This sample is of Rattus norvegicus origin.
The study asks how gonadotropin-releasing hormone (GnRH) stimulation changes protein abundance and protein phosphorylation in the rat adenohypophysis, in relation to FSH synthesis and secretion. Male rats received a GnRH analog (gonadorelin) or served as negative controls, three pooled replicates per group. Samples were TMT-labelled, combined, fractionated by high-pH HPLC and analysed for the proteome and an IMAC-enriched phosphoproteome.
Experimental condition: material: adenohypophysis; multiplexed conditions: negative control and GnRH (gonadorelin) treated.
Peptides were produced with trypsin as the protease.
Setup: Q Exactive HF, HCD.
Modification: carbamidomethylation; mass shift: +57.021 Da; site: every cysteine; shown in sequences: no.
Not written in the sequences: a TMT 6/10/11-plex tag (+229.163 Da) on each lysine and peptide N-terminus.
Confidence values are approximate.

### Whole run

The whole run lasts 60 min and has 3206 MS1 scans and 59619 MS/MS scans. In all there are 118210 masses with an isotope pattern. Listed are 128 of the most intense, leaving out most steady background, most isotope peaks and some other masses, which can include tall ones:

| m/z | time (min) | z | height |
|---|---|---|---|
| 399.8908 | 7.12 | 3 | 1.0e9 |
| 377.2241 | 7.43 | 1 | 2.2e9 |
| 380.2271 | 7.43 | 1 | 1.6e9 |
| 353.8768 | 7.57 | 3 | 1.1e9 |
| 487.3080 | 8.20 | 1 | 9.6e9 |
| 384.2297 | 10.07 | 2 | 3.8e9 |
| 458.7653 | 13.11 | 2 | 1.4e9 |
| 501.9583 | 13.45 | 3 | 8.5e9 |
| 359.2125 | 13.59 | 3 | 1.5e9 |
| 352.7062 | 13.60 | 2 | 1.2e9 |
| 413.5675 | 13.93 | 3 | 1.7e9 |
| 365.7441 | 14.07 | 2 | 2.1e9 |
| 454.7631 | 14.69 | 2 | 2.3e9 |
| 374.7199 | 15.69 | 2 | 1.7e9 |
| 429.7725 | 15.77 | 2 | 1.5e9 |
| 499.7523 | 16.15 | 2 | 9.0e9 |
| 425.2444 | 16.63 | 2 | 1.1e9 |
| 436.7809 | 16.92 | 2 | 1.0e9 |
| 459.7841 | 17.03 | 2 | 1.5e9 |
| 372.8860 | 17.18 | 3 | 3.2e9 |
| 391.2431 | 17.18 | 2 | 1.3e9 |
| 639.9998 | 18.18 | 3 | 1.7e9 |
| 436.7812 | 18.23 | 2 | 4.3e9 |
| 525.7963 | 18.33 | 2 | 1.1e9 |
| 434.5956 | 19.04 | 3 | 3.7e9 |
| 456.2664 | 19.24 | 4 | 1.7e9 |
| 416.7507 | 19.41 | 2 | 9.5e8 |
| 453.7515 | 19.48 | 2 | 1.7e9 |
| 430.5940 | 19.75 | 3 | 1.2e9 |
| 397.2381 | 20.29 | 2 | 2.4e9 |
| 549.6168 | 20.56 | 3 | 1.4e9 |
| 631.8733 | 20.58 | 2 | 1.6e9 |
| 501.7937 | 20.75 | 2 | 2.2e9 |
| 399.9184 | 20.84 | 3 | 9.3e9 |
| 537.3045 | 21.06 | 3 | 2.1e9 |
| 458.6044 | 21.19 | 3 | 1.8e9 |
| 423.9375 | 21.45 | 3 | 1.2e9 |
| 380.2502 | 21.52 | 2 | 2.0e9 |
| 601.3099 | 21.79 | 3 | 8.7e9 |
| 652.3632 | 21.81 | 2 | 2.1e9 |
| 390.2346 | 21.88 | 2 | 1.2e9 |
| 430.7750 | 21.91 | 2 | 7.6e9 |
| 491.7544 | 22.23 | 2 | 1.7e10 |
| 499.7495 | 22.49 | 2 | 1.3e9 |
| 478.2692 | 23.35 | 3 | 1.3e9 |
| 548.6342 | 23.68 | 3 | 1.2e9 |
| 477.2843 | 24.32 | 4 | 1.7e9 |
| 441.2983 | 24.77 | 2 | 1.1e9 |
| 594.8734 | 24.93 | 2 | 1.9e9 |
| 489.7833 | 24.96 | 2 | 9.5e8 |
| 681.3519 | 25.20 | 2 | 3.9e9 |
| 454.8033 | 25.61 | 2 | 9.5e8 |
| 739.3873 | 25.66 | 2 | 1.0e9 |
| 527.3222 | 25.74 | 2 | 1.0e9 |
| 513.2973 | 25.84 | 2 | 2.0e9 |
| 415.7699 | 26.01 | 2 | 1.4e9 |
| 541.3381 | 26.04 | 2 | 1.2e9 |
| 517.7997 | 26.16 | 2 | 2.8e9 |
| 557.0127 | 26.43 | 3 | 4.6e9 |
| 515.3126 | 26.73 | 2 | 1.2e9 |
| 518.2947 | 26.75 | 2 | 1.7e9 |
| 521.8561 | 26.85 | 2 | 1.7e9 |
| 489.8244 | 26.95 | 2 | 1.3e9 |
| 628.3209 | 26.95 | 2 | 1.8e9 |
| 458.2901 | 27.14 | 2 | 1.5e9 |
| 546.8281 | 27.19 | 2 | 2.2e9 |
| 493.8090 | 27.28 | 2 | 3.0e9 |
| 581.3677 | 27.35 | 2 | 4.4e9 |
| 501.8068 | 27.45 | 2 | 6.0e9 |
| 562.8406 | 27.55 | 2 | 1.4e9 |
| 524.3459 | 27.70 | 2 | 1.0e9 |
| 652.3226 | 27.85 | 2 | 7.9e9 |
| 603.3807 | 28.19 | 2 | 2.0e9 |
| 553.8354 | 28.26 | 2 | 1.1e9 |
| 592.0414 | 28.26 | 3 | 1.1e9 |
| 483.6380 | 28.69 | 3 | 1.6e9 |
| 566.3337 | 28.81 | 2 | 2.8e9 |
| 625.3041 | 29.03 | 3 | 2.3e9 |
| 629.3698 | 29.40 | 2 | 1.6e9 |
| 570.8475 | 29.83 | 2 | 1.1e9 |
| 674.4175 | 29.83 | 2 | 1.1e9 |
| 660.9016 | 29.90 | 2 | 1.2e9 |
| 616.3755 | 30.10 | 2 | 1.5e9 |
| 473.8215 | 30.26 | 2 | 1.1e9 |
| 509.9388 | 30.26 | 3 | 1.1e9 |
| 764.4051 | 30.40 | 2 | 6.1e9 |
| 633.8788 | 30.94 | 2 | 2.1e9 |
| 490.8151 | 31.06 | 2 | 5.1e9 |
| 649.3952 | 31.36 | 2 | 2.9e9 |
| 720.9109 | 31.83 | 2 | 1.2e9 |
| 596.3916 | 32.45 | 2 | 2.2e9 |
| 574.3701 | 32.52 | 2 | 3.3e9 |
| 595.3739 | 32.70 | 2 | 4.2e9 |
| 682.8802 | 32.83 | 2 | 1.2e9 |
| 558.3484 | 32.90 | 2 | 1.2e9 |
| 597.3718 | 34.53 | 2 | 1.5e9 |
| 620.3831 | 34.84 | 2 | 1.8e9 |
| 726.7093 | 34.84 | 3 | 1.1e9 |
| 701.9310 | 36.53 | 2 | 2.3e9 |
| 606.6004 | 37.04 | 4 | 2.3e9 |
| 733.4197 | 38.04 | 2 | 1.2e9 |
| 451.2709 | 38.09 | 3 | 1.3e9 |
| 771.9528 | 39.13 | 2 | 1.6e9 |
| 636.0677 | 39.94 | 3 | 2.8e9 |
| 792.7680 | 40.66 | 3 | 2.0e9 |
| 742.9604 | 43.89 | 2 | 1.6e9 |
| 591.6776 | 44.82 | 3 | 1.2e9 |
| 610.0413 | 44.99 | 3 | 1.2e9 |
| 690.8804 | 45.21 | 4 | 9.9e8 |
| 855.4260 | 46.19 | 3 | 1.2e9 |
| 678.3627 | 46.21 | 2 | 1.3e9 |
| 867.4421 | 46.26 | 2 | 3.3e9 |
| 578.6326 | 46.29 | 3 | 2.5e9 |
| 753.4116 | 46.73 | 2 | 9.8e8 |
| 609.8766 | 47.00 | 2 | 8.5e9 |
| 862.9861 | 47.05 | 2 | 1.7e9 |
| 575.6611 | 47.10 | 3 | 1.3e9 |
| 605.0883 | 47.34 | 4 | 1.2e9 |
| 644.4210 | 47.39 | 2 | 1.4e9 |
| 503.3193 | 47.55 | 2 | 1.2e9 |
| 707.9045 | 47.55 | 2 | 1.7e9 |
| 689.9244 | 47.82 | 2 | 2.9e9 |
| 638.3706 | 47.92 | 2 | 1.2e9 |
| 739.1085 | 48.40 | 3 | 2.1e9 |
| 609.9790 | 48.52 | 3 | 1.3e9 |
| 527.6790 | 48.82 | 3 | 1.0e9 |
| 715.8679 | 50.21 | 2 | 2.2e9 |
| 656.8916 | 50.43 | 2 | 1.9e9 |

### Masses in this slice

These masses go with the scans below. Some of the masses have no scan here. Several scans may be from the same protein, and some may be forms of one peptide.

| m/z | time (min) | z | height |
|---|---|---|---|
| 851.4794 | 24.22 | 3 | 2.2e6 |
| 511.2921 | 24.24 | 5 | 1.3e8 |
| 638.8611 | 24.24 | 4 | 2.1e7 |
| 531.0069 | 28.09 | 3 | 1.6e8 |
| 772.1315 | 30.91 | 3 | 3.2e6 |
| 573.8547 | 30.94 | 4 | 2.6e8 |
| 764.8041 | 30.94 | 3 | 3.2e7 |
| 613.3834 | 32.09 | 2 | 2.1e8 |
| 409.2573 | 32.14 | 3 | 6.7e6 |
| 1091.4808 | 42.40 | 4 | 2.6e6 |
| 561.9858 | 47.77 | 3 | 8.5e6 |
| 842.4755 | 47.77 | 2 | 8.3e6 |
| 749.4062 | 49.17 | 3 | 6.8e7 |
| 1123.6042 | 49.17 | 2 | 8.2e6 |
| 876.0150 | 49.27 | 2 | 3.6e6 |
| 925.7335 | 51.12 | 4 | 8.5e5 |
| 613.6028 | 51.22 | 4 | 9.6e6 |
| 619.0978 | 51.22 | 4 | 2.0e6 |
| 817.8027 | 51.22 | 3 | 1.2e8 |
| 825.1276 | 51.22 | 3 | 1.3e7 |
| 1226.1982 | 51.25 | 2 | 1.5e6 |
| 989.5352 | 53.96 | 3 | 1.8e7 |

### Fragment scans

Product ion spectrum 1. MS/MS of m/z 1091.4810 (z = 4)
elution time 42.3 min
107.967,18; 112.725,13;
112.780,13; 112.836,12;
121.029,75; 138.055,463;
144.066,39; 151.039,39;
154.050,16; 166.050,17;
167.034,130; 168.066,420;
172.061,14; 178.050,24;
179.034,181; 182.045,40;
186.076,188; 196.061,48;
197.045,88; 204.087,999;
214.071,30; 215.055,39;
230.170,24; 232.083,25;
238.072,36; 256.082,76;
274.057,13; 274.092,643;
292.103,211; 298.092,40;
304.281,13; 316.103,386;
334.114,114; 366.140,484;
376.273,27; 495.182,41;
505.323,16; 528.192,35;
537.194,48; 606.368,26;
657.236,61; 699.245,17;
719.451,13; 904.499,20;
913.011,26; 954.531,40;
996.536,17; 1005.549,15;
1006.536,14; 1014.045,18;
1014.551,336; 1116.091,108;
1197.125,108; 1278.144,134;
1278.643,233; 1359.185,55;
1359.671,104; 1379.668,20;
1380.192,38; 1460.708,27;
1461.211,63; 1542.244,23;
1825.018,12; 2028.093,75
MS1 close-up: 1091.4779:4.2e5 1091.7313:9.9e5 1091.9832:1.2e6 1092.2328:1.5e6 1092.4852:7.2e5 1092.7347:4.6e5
Leading candidate: YLNETQQLTEK, glycosylated (about 2538 Da of glycan, composition uncertain)
Probability: 90%
Marked peaks:
204.087 → HexNAc oxonium
274.092 → NeuAc-H2O oxonium
366.140 → HexHexNAc oxonium
138.055 → HexNAc fragment oxonium
168.066 → HexNAc-2H2O oxonium
1014.551 → Y1²⁺
1278.643 → Y4²⁺ M+1
292.103 → NeuAc oxonium
186.076 → HexNAc-H2O oxonium
1278.144 → Y4²⁺
1116.091 → Y2²⁺
1197.125 → Y3²⁺
2028.093 → Y1
657.236 → HexHexNAcNeuAc oxonium
1359.185 → Y5²⁺
144.066 → HexNAc fragment oxonium
528.192 → Hex2HexNAc oxonium
376.273 → y1
606.368 → y3
913.011 → Y0²⁺
230.170 → cleaved tag
505.323 → y2
719.451 → y4
1825.018 → Y0

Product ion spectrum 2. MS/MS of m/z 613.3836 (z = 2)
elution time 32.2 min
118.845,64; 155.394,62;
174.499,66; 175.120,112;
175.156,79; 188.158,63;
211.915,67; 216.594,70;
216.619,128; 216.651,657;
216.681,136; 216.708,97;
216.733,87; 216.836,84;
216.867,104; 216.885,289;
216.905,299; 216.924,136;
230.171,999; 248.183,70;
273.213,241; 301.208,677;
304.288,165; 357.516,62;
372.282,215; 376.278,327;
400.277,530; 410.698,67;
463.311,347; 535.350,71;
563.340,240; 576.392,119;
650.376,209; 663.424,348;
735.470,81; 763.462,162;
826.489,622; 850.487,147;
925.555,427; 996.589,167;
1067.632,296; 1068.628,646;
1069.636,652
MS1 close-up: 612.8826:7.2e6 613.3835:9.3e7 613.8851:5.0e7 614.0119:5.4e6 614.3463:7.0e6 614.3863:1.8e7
Leading candidate: AVYSLSK
Probability: 99%
Marked peaks:
230.171 → cleaved tag
301.208 → b1
826.489 → y5
400.277 → b2
925.555 → y6
663.424 → y4
463.311 → y2
376.278 → y1
273.213 → a1
563.340 → b3
372.282 → a2
650.376 → b4
763.462 → b5
850.487 → b6
576.392 → y3
535.350 → a3

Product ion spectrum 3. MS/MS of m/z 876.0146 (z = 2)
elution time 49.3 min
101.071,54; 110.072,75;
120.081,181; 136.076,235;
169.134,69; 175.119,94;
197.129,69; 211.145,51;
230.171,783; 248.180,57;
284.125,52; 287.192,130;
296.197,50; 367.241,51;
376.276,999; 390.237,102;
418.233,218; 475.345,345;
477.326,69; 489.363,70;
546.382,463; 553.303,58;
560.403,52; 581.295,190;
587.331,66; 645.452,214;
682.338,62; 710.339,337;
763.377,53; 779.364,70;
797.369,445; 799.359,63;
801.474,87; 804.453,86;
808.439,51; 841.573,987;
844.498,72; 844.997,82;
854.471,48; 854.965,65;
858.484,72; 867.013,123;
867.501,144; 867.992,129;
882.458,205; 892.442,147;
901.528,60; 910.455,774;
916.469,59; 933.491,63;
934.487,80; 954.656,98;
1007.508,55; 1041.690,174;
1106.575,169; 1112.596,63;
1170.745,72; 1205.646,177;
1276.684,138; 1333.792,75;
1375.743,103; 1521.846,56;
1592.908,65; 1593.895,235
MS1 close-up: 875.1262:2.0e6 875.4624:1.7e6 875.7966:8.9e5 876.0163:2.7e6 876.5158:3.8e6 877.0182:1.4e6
Leading candidate: GMYESLPVVAVK
Probability: 99%
Marked peaks:
376.276 → y1
841.573 → y6
230.171 → cleaved tag
910.455 → b6
546.382 → y3
797.369 → b5
475.345 → y2
710.339 → b4
136.076 → immonium Y
418.233 → b2
645.452 → y4
882.458 → a6
581.295 → b3
1205.646 → b9
1041.690 → y8
1106.575 → b8
892.442 → b6-H2O
867.501 → parent-NH3²⁺
1276.684 → b10
287.192 → b1
867.013 → parent-H2O²⁺
1375.743 → b11
390.237 → a2
954.656 → y7
1333.792 → y10
779.364 → b5-H2O
169.134 → internal PV-CO
197.129 → internal PV
553.303 → a3
1007.508 → b7
211.145 → internal LP
296.197 → internal PVV

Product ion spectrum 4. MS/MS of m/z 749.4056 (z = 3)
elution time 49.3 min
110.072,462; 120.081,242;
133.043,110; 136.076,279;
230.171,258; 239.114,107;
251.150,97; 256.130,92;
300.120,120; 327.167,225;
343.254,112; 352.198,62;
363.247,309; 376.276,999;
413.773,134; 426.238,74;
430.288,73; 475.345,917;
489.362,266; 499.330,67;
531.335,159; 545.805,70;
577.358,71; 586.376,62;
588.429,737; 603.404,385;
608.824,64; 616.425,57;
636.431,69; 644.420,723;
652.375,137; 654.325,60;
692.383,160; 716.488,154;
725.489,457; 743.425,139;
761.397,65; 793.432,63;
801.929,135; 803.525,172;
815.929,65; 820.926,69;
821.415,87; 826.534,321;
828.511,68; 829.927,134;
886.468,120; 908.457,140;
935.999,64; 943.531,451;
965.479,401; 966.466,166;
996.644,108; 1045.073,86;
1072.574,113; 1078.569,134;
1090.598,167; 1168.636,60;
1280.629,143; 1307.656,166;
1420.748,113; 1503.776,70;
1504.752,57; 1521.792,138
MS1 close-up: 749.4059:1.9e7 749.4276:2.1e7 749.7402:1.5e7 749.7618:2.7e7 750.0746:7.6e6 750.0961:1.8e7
Leading candidate: FSIDTN(+0.98)GISDYSLNIK
Probability: 99%
Marked peaks:
376.276 → y1
965.479 → b7
603.404 → y3
136.076 → immonium Y
489.362 → y2
230.171 → cleaved tag
120.081 → immonium F
803.525 → y5
692.383 → b4
716.488 → y4
1280.629 → b10
908.457 → b6
1078.569 → b8
577.358 → b3
793.432 → b5
586.376 → y3-NH3
1168.636 → y8

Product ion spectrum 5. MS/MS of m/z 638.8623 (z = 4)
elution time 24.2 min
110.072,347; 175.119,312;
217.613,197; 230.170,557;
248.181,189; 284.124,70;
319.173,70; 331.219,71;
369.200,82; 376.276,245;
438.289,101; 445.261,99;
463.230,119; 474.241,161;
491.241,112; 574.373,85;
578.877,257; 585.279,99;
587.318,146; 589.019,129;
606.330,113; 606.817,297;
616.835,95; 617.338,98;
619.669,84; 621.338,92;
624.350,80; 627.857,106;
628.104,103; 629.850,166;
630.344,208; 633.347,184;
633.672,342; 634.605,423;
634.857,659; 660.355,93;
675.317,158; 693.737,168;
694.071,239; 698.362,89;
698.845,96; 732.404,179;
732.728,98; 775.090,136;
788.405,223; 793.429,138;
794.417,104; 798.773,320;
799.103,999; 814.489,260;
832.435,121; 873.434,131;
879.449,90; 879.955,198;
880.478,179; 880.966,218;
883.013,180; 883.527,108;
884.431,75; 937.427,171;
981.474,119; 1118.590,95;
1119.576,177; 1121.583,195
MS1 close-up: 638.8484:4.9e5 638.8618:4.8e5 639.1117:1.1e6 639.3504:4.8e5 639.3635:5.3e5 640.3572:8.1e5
Leading candidate: EDNSIHWERPQKPTK
Probability: 99%
Marked peaks:
634.857 → parent-NH3⁴⁺ M+1
230.170 → cleaved tag
634.605 → parent-NH3⁴⁺
110.072 → immonium H
814.489 → y9²⁺
578.877 → y6²⁺
376.276 → y1
694.071 → y13³⁺ M+1
788.405 → b5
883.013 → y10²⁺
693.737 → y13³⁺
474.241 → b2
675.317 → b4
589.019 → y10³⁺
463.230 → b6²⁺
438.289 → y7³⁺
698.845 → b9²⁺
660.355 → b12³⁺
574.373 → y3
331.219 → a1

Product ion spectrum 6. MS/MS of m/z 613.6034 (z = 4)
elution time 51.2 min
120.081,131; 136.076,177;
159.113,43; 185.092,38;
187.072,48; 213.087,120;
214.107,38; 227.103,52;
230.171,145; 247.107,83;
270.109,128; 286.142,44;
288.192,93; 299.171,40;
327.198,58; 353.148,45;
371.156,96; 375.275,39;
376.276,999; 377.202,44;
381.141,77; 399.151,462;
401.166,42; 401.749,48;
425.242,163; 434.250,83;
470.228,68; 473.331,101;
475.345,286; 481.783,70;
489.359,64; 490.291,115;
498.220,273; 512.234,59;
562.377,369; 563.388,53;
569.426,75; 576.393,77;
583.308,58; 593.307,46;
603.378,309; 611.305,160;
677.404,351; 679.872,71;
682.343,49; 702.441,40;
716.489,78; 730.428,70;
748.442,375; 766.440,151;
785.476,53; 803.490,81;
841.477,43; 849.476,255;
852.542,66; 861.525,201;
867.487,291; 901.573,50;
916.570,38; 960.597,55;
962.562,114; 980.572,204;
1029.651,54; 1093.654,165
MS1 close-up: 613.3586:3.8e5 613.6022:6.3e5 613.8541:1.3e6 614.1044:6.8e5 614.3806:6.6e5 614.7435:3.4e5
Leading candidate: M(+15.99)LIYTILPDGEVIADSVK
Probability: 99%
Marked peaks:
376.276 → y1
399.151 → internal PDGE
748.442 → y5
562.377 → y3
677.404 → y4
603.378 → b3
867.487 → b5
475.345 → y2
498.220 → internal PDGEV
849.476 → b5-H2O
980.572 → b6
861.525 → y6
136.076 → immonium Y
1093.654 → b7
611.305 → internal PDGEVI
766.440 → b4
230.171 → cleaved tag
270.109 → internal PDG
213.087 → internal PD
490.291 → b2
962.562 → b6-H2O
803.490 → b5-CH4SO
679.872 → y11²⁺
730.428 → y5-H2O
960.597 → y7
1029.651 → b7-CH4SO
187.072 → internal GE
377.202 → b1
286.142 → internal GEV
401.166 → internal DGEV
702.441 → b4-CH4SO
916.570 → b6-CH4SO
185.092 → internal PD-CO

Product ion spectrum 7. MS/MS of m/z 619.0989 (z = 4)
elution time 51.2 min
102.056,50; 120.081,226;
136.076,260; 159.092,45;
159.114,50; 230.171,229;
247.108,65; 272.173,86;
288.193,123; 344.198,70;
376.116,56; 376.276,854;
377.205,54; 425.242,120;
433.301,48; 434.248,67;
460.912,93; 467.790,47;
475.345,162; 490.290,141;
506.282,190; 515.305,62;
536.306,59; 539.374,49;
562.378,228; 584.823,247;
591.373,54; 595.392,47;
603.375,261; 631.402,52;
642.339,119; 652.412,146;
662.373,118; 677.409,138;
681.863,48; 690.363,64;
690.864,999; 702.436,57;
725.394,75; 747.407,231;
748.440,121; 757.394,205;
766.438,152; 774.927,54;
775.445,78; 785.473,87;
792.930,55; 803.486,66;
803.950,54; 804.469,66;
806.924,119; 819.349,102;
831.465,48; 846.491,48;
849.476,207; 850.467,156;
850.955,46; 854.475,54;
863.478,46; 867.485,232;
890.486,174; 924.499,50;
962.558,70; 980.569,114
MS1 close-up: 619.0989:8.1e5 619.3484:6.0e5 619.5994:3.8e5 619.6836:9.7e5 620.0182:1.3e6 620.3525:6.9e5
Against scan 6, this peptide measures about 21.98 Da heavier. Shared peaks include that scan's b4, b5, b6, y1, y2, y3, y4 and y5. Shifted by that mass, divided by the ion's charge: that scan's y11²⁺ to 690.864.
Leading candidate: M(+15.99)LIYTILPDGEVIADSVK plus a sodium ion in place of a proton (+21.982 Da), site not determined
Probability: 90%
Marked peaks:
690.864 → y11²⁺
376.276 → y1
603.375 → b3
136.076 → immonium Y
867.485 → b5
747.407 → y12²⁺
230.171 → cleaved tag
562.378 → y3
849.476 → b5-H2O
475.345 → y2
766.438 → b4
490.290 → b2
677.409 → y4
748.440 → y5
642.339 → y10²⁺
980.569 → b6
962.558 → b6-H2O
803.486 → b5-CH4SO
702.436 → b4-CH4SO
377.205 → b1
854.475 → y14²⁺
803.950 → y13²⁺
102.056 → immonium E
539.374 → b3-CH4SO
681.863 → y11-H2O²⁺

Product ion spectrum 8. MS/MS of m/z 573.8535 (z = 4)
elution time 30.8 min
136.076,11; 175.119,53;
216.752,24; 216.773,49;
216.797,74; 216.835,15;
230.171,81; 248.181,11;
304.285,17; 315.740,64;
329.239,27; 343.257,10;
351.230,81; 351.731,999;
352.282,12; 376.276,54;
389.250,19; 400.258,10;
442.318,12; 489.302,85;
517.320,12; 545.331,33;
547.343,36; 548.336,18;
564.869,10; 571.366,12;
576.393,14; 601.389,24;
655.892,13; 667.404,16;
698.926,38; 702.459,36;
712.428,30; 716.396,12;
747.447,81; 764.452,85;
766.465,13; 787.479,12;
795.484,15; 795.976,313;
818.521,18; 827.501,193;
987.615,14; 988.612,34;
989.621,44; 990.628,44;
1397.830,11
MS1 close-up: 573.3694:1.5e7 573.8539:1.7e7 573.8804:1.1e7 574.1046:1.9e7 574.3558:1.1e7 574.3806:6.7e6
Leading candidate: KDPPPKDPVIETIR
Probability: 90%
Marked peaks:
351.731 → b2²⁺
795.976 → y12²⁺
827.501 → y7
764.452 → internal PPPKD
489.302 → b7³⁺
230.171 → cleaved tag
747.447 → y11²⁺
175.119 → y1
698.926 → y10²⁺
702.459 → b2
712.428 → y6-H2O
389.250 → y3
766.465 → internal PKDPV
400.258 → b3²⁺

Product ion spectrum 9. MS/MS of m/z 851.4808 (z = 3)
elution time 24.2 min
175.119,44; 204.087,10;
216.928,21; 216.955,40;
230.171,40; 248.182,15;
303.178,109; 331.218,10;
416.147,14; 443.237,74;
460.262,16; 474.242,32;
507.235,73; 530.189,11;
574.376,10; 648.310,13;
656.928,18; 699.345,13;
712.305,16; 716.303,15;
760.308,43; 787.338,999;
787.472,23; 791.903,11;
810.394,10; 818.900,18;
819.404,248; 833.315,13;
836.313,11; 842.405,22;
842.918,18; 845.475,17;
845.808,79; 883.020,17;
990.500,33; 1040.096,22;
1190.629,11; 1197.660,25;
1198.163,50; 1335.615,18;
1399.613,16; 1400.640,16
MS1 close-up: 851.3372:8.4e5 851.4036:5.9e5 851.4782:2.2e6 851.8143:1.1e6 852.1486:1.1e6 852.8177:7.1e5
The same neutral mass as scan 5, at another charge and at about the same time. Shared peaks include scan 5's b2, y3 and y10²⁺.
Leading candidate: EDNSIHWERPQKPTK
Probability: 90%
Marked peaks:
845.808 → parent-NH3³⁺
230.171 → cleaved tag
474.242 → b2
1040.096 → y13²⁺
656.928 → y7²⁺
845.475 → parent-H2O³⁺
883.020 → y10²⁺
331.218 → a1
574.376 → y3

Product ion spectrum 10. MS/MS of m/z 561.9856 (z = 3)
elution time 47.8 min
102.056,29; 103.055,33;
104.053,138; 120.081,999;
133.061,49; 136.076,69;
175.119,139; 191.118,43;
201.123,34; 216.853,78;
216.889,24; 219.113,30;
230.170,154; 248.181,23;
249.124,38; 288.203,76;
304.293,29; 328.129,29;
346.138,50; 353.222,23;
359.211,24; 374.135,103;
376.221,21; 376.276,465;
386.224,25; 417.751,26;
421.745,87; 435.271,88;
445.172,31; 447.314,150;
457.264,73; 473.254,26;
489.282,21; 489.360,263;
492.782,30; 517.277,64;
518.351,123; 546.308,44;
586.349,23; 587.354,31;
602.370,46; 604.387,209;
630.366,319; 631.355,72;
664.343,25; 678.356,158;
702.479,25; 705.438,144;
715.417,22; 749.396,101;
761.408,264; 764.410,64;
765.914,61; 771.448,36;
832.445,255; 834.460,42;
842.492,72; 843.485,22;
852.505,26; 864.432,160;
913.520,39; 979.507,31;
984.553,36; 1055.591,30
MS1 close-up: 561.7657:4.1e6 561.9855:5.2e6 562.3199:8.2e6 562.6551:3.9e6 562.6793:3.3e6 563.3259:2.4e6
Leading candidate: ETGLMAFTN(+0.98)LK
Probability: 99%
Marked peaks:
120.081 → immonium F
376.276 → y1
630.366 → b4
761.408 → b5
489.360 → y2
832.445 → b6
604.387 → y3
230.170 → cleaved tag
705.438 → y4
104.053 → immonium M
517.277 → b3
602.370 → a4
191.118 → internal AF-CO
249.124 → internal FT
587.354 → y3-NH3
979.507 → b7
219.113 → internal AF
102.056 → immonium E
852.505 → y5
417.751 → y5-H2O²⁺
359.211 → b1
353.222 → y4²⁺
489.282 → a3

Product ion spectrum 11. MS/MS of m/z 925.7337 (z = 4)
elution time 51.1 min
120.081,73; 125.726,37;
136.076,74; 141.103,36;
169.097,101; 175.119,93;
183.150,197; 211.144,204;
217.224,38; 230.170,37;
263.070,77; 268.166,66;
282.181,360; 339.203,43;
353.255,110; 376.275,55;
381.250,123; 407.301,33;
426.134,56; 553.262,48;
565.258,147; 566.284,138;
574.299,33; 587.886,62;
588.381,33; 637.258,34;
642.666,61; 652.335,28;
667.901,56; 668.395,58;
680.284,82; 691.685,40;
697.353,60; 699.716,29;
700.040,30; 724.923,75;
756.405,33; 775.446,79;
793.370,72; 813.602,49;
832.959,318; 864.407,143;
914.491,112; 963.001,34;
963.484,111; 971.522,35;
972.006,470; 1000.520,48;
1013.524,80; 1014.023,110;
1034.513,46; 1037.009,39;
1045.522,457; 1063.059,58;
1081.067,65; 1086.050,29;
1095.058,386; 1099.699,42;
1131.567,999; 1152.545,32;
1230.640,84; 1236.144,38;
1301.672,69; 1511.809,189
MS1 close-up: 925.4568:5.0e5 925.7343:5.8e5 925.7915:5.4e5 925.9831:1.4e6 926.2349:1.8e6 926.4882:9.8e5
Leading candidate: IKLPTYCNTDYDM(+15.99)VPLAVPAVALDSSTDR
Probability: 99%
Marked peaks:
1131.567 → y11
972.006 → b12²⁺
1045.522 → b13²⁺
1095.058 → b14²⁺
282.181 → internal PLA
832.959 → b10²⁺
211.144 → internal LP
183.150 → internal LP-CO
1511.809 → y15
565.258 → y5
864.407 → y8
566.284 → y11²⁺
381.250 → internal VPLA
914.491 → b11²⁺
963.484 → y9
169.097 → internal PA
175.119 → y1
1230.640 → y12
680.284 → y6
775.446 → b9²⁺
263.070 → internal DM(+15.99)
724.923 → b8²⁺
136.076 → immonium Y
793.370 → y7
1301.672 → y13
268.166 → internal AVP
587.886 → b6²⁺
426.134 → internal YDM(+15.99)
667.901 → b7²⁺
813.602 → b3
1034.513 → y10
339.203 → internal AVPA
1037.009 → b13-NH3²⁺
230.170 → cleaved tag
141.103 → internal PA-CO
963.001 → b12-H2O²⁺
756.405 → y15²⁺
407.301 → b3²⁺
1086.050 → b14-H2O²⁺

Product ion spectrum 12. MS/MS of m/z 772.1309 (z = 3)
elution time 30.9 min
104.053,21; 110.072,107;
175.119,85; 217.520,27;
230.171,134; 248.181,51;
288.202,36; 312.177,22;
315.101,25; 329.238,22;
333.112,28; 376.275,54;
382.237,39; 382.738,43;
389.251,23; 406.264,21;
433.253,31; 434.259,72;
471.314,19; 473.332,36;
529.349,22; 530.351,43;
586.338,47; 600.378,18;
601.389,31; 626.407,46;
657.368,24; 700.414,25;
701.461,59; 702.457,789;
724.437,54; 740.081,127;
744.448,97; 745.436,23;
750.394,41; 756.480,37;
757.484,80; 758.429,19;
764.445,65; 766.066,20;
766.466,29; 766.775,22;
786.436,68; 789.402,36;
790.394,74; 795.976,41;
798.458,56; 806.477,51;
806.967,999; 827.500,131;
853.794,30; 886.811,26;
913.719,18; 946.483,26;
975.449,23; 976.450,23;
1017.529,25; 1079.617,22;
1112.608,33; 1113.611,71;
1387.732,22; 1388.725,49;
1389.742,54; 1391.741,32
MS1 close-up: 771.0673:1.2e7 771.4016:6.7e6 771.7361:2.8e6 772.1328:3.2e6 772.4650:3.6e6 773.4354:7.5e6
Leading candidate: KDPPPKDPVIETIR and a sodium ion in place of a proton (+21.982 Da), position not fixed by the fragments
Probability: 40%
Marked peaks:
806.967 → y12²⁺
702.457 → b2
230.171 → cleaved tag
827.500 → y7
744.448 → b7²⁺
175.119 → y1
786.436 → internal PPPKD(+21.98)
798.458 → y12-NH3²⁺
288.202 → y2
389.251 → y3

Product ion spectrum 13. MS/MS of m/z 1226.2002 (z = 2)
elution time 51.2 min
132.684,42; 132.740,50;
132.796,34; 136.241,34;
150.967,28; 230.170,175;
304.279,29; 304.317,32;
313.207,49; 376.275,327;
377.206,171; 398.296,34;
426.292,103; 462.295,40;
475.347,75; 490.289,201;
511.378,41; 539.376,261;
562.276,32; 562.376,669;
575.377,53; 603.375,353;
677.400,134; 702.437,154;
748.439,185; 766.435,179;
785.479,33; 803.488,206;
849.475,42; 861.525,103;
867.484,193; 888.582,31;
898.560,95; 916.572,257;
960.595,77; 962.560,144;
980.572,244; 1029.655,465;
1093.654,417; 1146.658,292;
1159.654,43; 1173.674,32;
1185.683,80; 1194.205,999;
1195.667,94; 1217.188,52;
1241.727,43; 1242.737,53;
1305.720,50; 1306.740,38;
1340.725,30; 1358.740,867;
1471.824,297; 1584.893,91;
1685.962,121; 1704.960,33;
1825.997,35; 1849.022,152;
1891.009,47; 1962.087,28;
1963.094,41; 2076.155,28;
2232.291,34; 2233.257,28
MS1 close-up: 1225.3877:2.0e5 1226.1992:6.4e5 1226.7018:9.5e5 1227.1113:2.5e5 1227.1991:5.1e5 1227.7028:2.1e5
The same neutral mass as scan 6, at another charge and at about the same time. Recurring here: that scan's b7, y1, y2, y3, y4, y5, y6 and y7.
Leading candidate: M(+15.99)LIYTILPDGEVIADSVK
Probability: 99%
Marked peaks:
1358.740 → y11
562.376 → y3
1029.655 → b7-CH4SO
1093.654 → b7
603.375 → b3
376.275 → y1
1471.824 → y12
1146.658 → y9
539.376 → b3-CH4SO
916.572 → b6-CH4SO
980.572 → b6
803.488 → b5-CH4SO
490.289 → b2
867.484 → b5
748.439 → y5
766.435 → b4
230.170 → cleaved tag
377.206 → b1
702.437 → b4-CH4SO
1849.022 → y15
962.560 → b6-H2O
677.400 → y4
1685.962 → y14
426.292 → b2-CH4SO
861.525 → y6
1584.893 → y13
960.595 → y7
475.347 → y2
575.377 → a3
1242.737 → b9-CH4SO M+1
1217.188 → parent-H2O²⁺
1305.720 → b9
1241.727 → b9-CH4SO
849.475 → b5-H2O
1963.094 → y16 M+1
462.295 → a2
1340.725 → y11-H2O
1962.087 → y16

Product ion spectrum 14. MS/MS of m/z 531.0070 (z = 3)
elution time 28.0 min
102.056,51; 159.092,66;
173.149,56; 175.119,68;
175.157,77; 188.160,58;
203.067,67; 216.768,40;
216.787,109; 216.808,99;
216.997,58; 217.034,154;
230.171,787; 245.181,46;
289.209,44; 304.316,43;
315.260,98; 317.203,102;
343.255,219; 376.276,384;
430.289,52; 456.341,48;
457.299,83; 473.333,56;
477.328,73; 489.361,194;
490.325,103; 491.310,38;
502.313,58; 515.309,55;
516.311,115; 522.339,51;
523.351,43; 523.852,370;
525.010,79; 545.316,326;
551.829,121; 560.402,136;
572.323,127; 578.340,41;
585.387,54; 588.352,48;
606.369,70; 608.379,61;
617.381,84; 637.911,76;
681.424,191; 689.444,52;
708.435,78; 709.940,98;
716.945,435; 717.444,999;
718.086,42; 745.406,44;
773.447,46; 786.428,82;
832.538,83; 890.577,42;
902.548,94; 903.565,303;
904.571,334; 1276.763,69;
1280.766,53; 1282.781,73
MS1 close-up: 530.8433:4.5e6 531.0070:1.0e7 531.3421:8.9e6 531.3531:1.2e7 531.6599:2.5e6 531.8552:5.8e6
Leading candidate: SLDKEAIK
Probability: 99%
Marked peaks:
230.171 → cleaved tag
376.276 → y1
523.852 → y5²⁺
545.316 → b3
489.361 → y2
560.402 → y3
551.829 → b6²⁺
516.311 → b5²⁺
317.203 → b1
525.010 → parent-H2O³⁺
637.911 → y7²⁺
608.379 → b7²⁺
430.289 → b2
689.444 → y4
102.056 → immonium E
245.181 → y2²⁺
289.209 → a1

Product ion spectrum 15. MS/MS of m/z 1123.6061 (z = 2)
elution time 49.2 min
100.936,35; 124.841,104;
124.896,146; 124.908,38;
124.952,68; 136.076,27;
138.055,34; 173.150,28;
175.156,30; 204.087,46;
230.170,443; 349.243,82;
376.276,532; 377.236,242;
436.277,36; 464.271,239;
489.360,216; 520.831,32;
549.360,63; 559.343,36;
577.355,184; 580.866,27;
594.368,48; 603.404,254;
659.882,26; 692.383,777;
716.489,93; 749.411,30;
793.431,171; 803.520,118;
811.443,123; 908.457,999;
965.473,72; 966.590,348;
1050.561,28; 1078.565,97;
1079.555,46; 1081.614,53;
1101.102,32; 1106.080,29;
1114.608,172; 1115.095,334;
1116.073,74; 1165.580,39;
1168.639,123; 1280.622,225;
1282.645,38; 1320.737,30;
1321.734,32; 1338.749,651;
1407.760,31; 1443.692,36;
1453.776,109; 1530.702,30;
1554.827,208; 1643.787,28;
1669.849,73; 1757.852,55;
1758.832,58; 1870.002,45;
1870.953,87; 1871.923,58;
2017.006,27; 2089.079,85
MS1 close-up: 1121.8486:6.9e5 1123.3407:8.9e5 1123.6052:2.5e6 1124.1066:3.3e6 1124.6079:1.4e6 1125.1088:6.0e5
Same neutral mass as scan 4, in a different charge state and at about the same time. Recurring here: that scan's b8, b10, y1, y2, y3, y4, y5 and y8.
Leading candidate: FSIDTN(+0.98)GISDYSLNIK
Probability: 99%
Marked peaks:
908.457 → b6
692.383 → b4
1338.749 → y10
376.276 → y1
230.170 → cleaved tag
966.590 → y6
1115.095 → parent-NH3²⁺
603.404 → y3
377.236 → b1
464.271 → b2
1280.622 → b10
489.360 → y2
1554.827 → y12
577.355 → b3
1114.608 → parent-H2O²⁺
793.431 → b5
1168.639 → y8
803.520 → y5
1453.776 → y11
1078.565 → b8
716.489 → y4
349.243 → a1
1669.849 → y13
965.473 → b7
549.360 → a3
1757.852 → b14
1081.614 → y7
436.277 → a2
559.343 → b3-H2O
1443.692 → b11
1321.734 → y10-NH3
1530.702 → b12
1320.737 → y10-H2O
1050.561 → a8
1643.787 → b13
136.076 → immonium Y

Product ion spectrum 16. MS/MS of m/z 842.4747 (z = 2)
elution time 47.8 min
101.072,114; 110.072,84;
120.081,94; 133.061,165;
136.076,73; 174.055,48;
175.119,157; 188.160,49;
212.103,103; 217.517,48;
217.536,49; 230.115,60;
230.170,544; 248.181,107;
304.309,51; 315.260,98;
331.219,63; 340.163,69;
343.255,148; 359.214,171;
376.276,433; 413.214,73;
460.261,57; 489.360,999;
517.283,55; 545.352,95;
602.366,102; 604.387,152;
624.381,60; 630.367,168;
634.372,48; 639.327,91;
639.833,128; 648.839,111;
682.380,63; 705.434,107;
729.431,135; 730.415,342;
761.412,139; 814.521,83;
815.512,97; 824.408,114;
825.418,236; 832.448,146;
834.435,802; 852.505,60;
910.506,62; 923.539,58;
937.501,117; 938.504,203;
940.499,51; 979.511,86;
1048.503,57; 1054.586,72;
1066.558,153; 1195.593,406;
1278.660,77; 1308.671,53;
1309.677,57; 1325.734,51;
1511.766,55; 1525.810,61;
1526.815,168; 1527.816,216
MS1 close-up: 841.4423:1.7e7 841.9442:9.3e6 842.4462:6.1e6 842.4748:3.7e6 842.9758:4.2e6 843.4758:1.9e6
Same neutral mass as scan 10, in a different charge state and at about the same time. Recurring here: scan 10's b5, b6, b7, y1, y2, y3, y4 and y5.
Leading candidate: ETGLMAFTN(+0.98)LK
Probability: 99%
Marked peaks:
489.360 → y2
230.170 → cleaved tag
376.276 → y1
1195.593 → b9
359.214 → b1
630.367 → b4
604.387 → y3
832.448 → b6
761.412 → b5
705.434 → y4
120.081 → immonium F
979.511 → b7
1054.586 → y7
331.219 → a1
852.505 → y5
923.539 → y6
460.261 → b2
1309.677 → b10 M+1
517.283 → b3
1308.671 → b10
1325.734 → y10

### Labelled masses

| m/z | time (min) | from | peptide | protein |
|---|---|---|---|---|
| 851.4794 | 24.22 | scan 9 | EDNSIHWERPQKPTK | A1i3 (or a close relative) |
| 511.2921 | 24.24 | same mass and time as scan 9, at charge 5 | EDNSIHWERPQKPTK | A1i3 (or a close relative) |
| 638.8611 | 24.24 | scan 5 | EDNSIHWERPQKPTK | A1i3 (or a close relative) |
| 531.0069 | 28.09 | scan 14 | SLDKEAIK | A1i3 (or a close relative) |
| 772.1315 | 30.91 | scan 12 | KDPPPKDPVIETIR with a sodium ion in place of a proton (+21.982 Da) (unlocalised) (only a guess) | A1i3 (or a close relative), if the peptide is right |
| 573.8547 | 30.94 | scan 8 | KDPPPKDPVIETIR | A1i3 (or a close relative) |
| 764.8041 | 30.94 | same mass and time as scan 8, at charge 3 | KDPPPKDPVIETIR | A1i3 (or a close relative) |
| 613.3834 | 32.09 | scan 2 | AVYSLSK | A1i3 (or a close relative) |
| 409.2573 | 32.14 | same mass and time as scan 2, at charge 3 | AVYSLSK | A1i3 (or a close relative) |
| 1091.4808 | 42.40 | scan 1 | YLNETQQLTEK plus an N-glycan near 2538 Da; its composition is open | A1i3 (or a close relative) |
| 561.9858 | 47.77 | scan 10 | ETGLMAFTN(+0.98)LK | A1i3 |
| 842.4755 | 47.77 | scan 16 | ETGLMAFTN(+0.98)LK | A1i3 |
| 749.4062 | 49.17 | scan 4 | FSIDTN(+0.98)GISDYSLNIK | A1i3 |
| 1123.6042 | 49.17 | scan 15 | FSIDTN(+0.98)GISDYSLNIK | A1i3 |
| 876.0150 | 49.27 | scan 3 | GMYESLPVVAVK | A1i3 |
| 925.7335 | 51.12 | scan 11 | IKLPTYCNTDYDM(+15.99)VPLAVPAVALDSSTDR | A1i3 |
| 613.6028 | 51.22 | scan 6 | M(+15.99)LIYTILPDGEVIADSVK | A1i3 (or a close relative) |
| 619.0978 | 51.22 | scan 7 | M(+15.99)LIYTILPDGEVIADSVK + a sodium ion in place of a proton (+21.982 Da) (site open) | A1i3 (or a close relative) |
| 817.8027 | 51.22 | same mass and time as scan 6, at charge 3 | M(+15.99)LIYTILPDGEVIADSVK | A1i3 (or a close relative) |
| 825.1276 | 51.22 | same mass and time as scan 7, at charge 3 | M(+15.99)LIYTILPDGEVIADSVK plus a sodium ion in place of a proton (+21.982 Da), site not determined | A1i3 (or a close relative) |
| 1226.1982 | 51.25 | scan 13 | M(+15.99)LIYTILPDGEVIADSVK | A1i3 (or a close relative) |
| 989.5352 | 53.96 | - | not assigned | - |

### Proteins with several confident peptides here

- Scans 1, 2, 3, 4, 5, 6, 7, 8, 9, 10, 11, 13, 14, 15 and 16: 10 peptides of Alpha-1-inhibitor 3 (A1i3, P14046). These scans cover residues 405-420, 448-454, 540-557, 661-712, 722-735, 992-1002 and 1172-1194 of its 1477 residues. 6 of the peptides could also come from a close relative. Scan 12 may belong here too.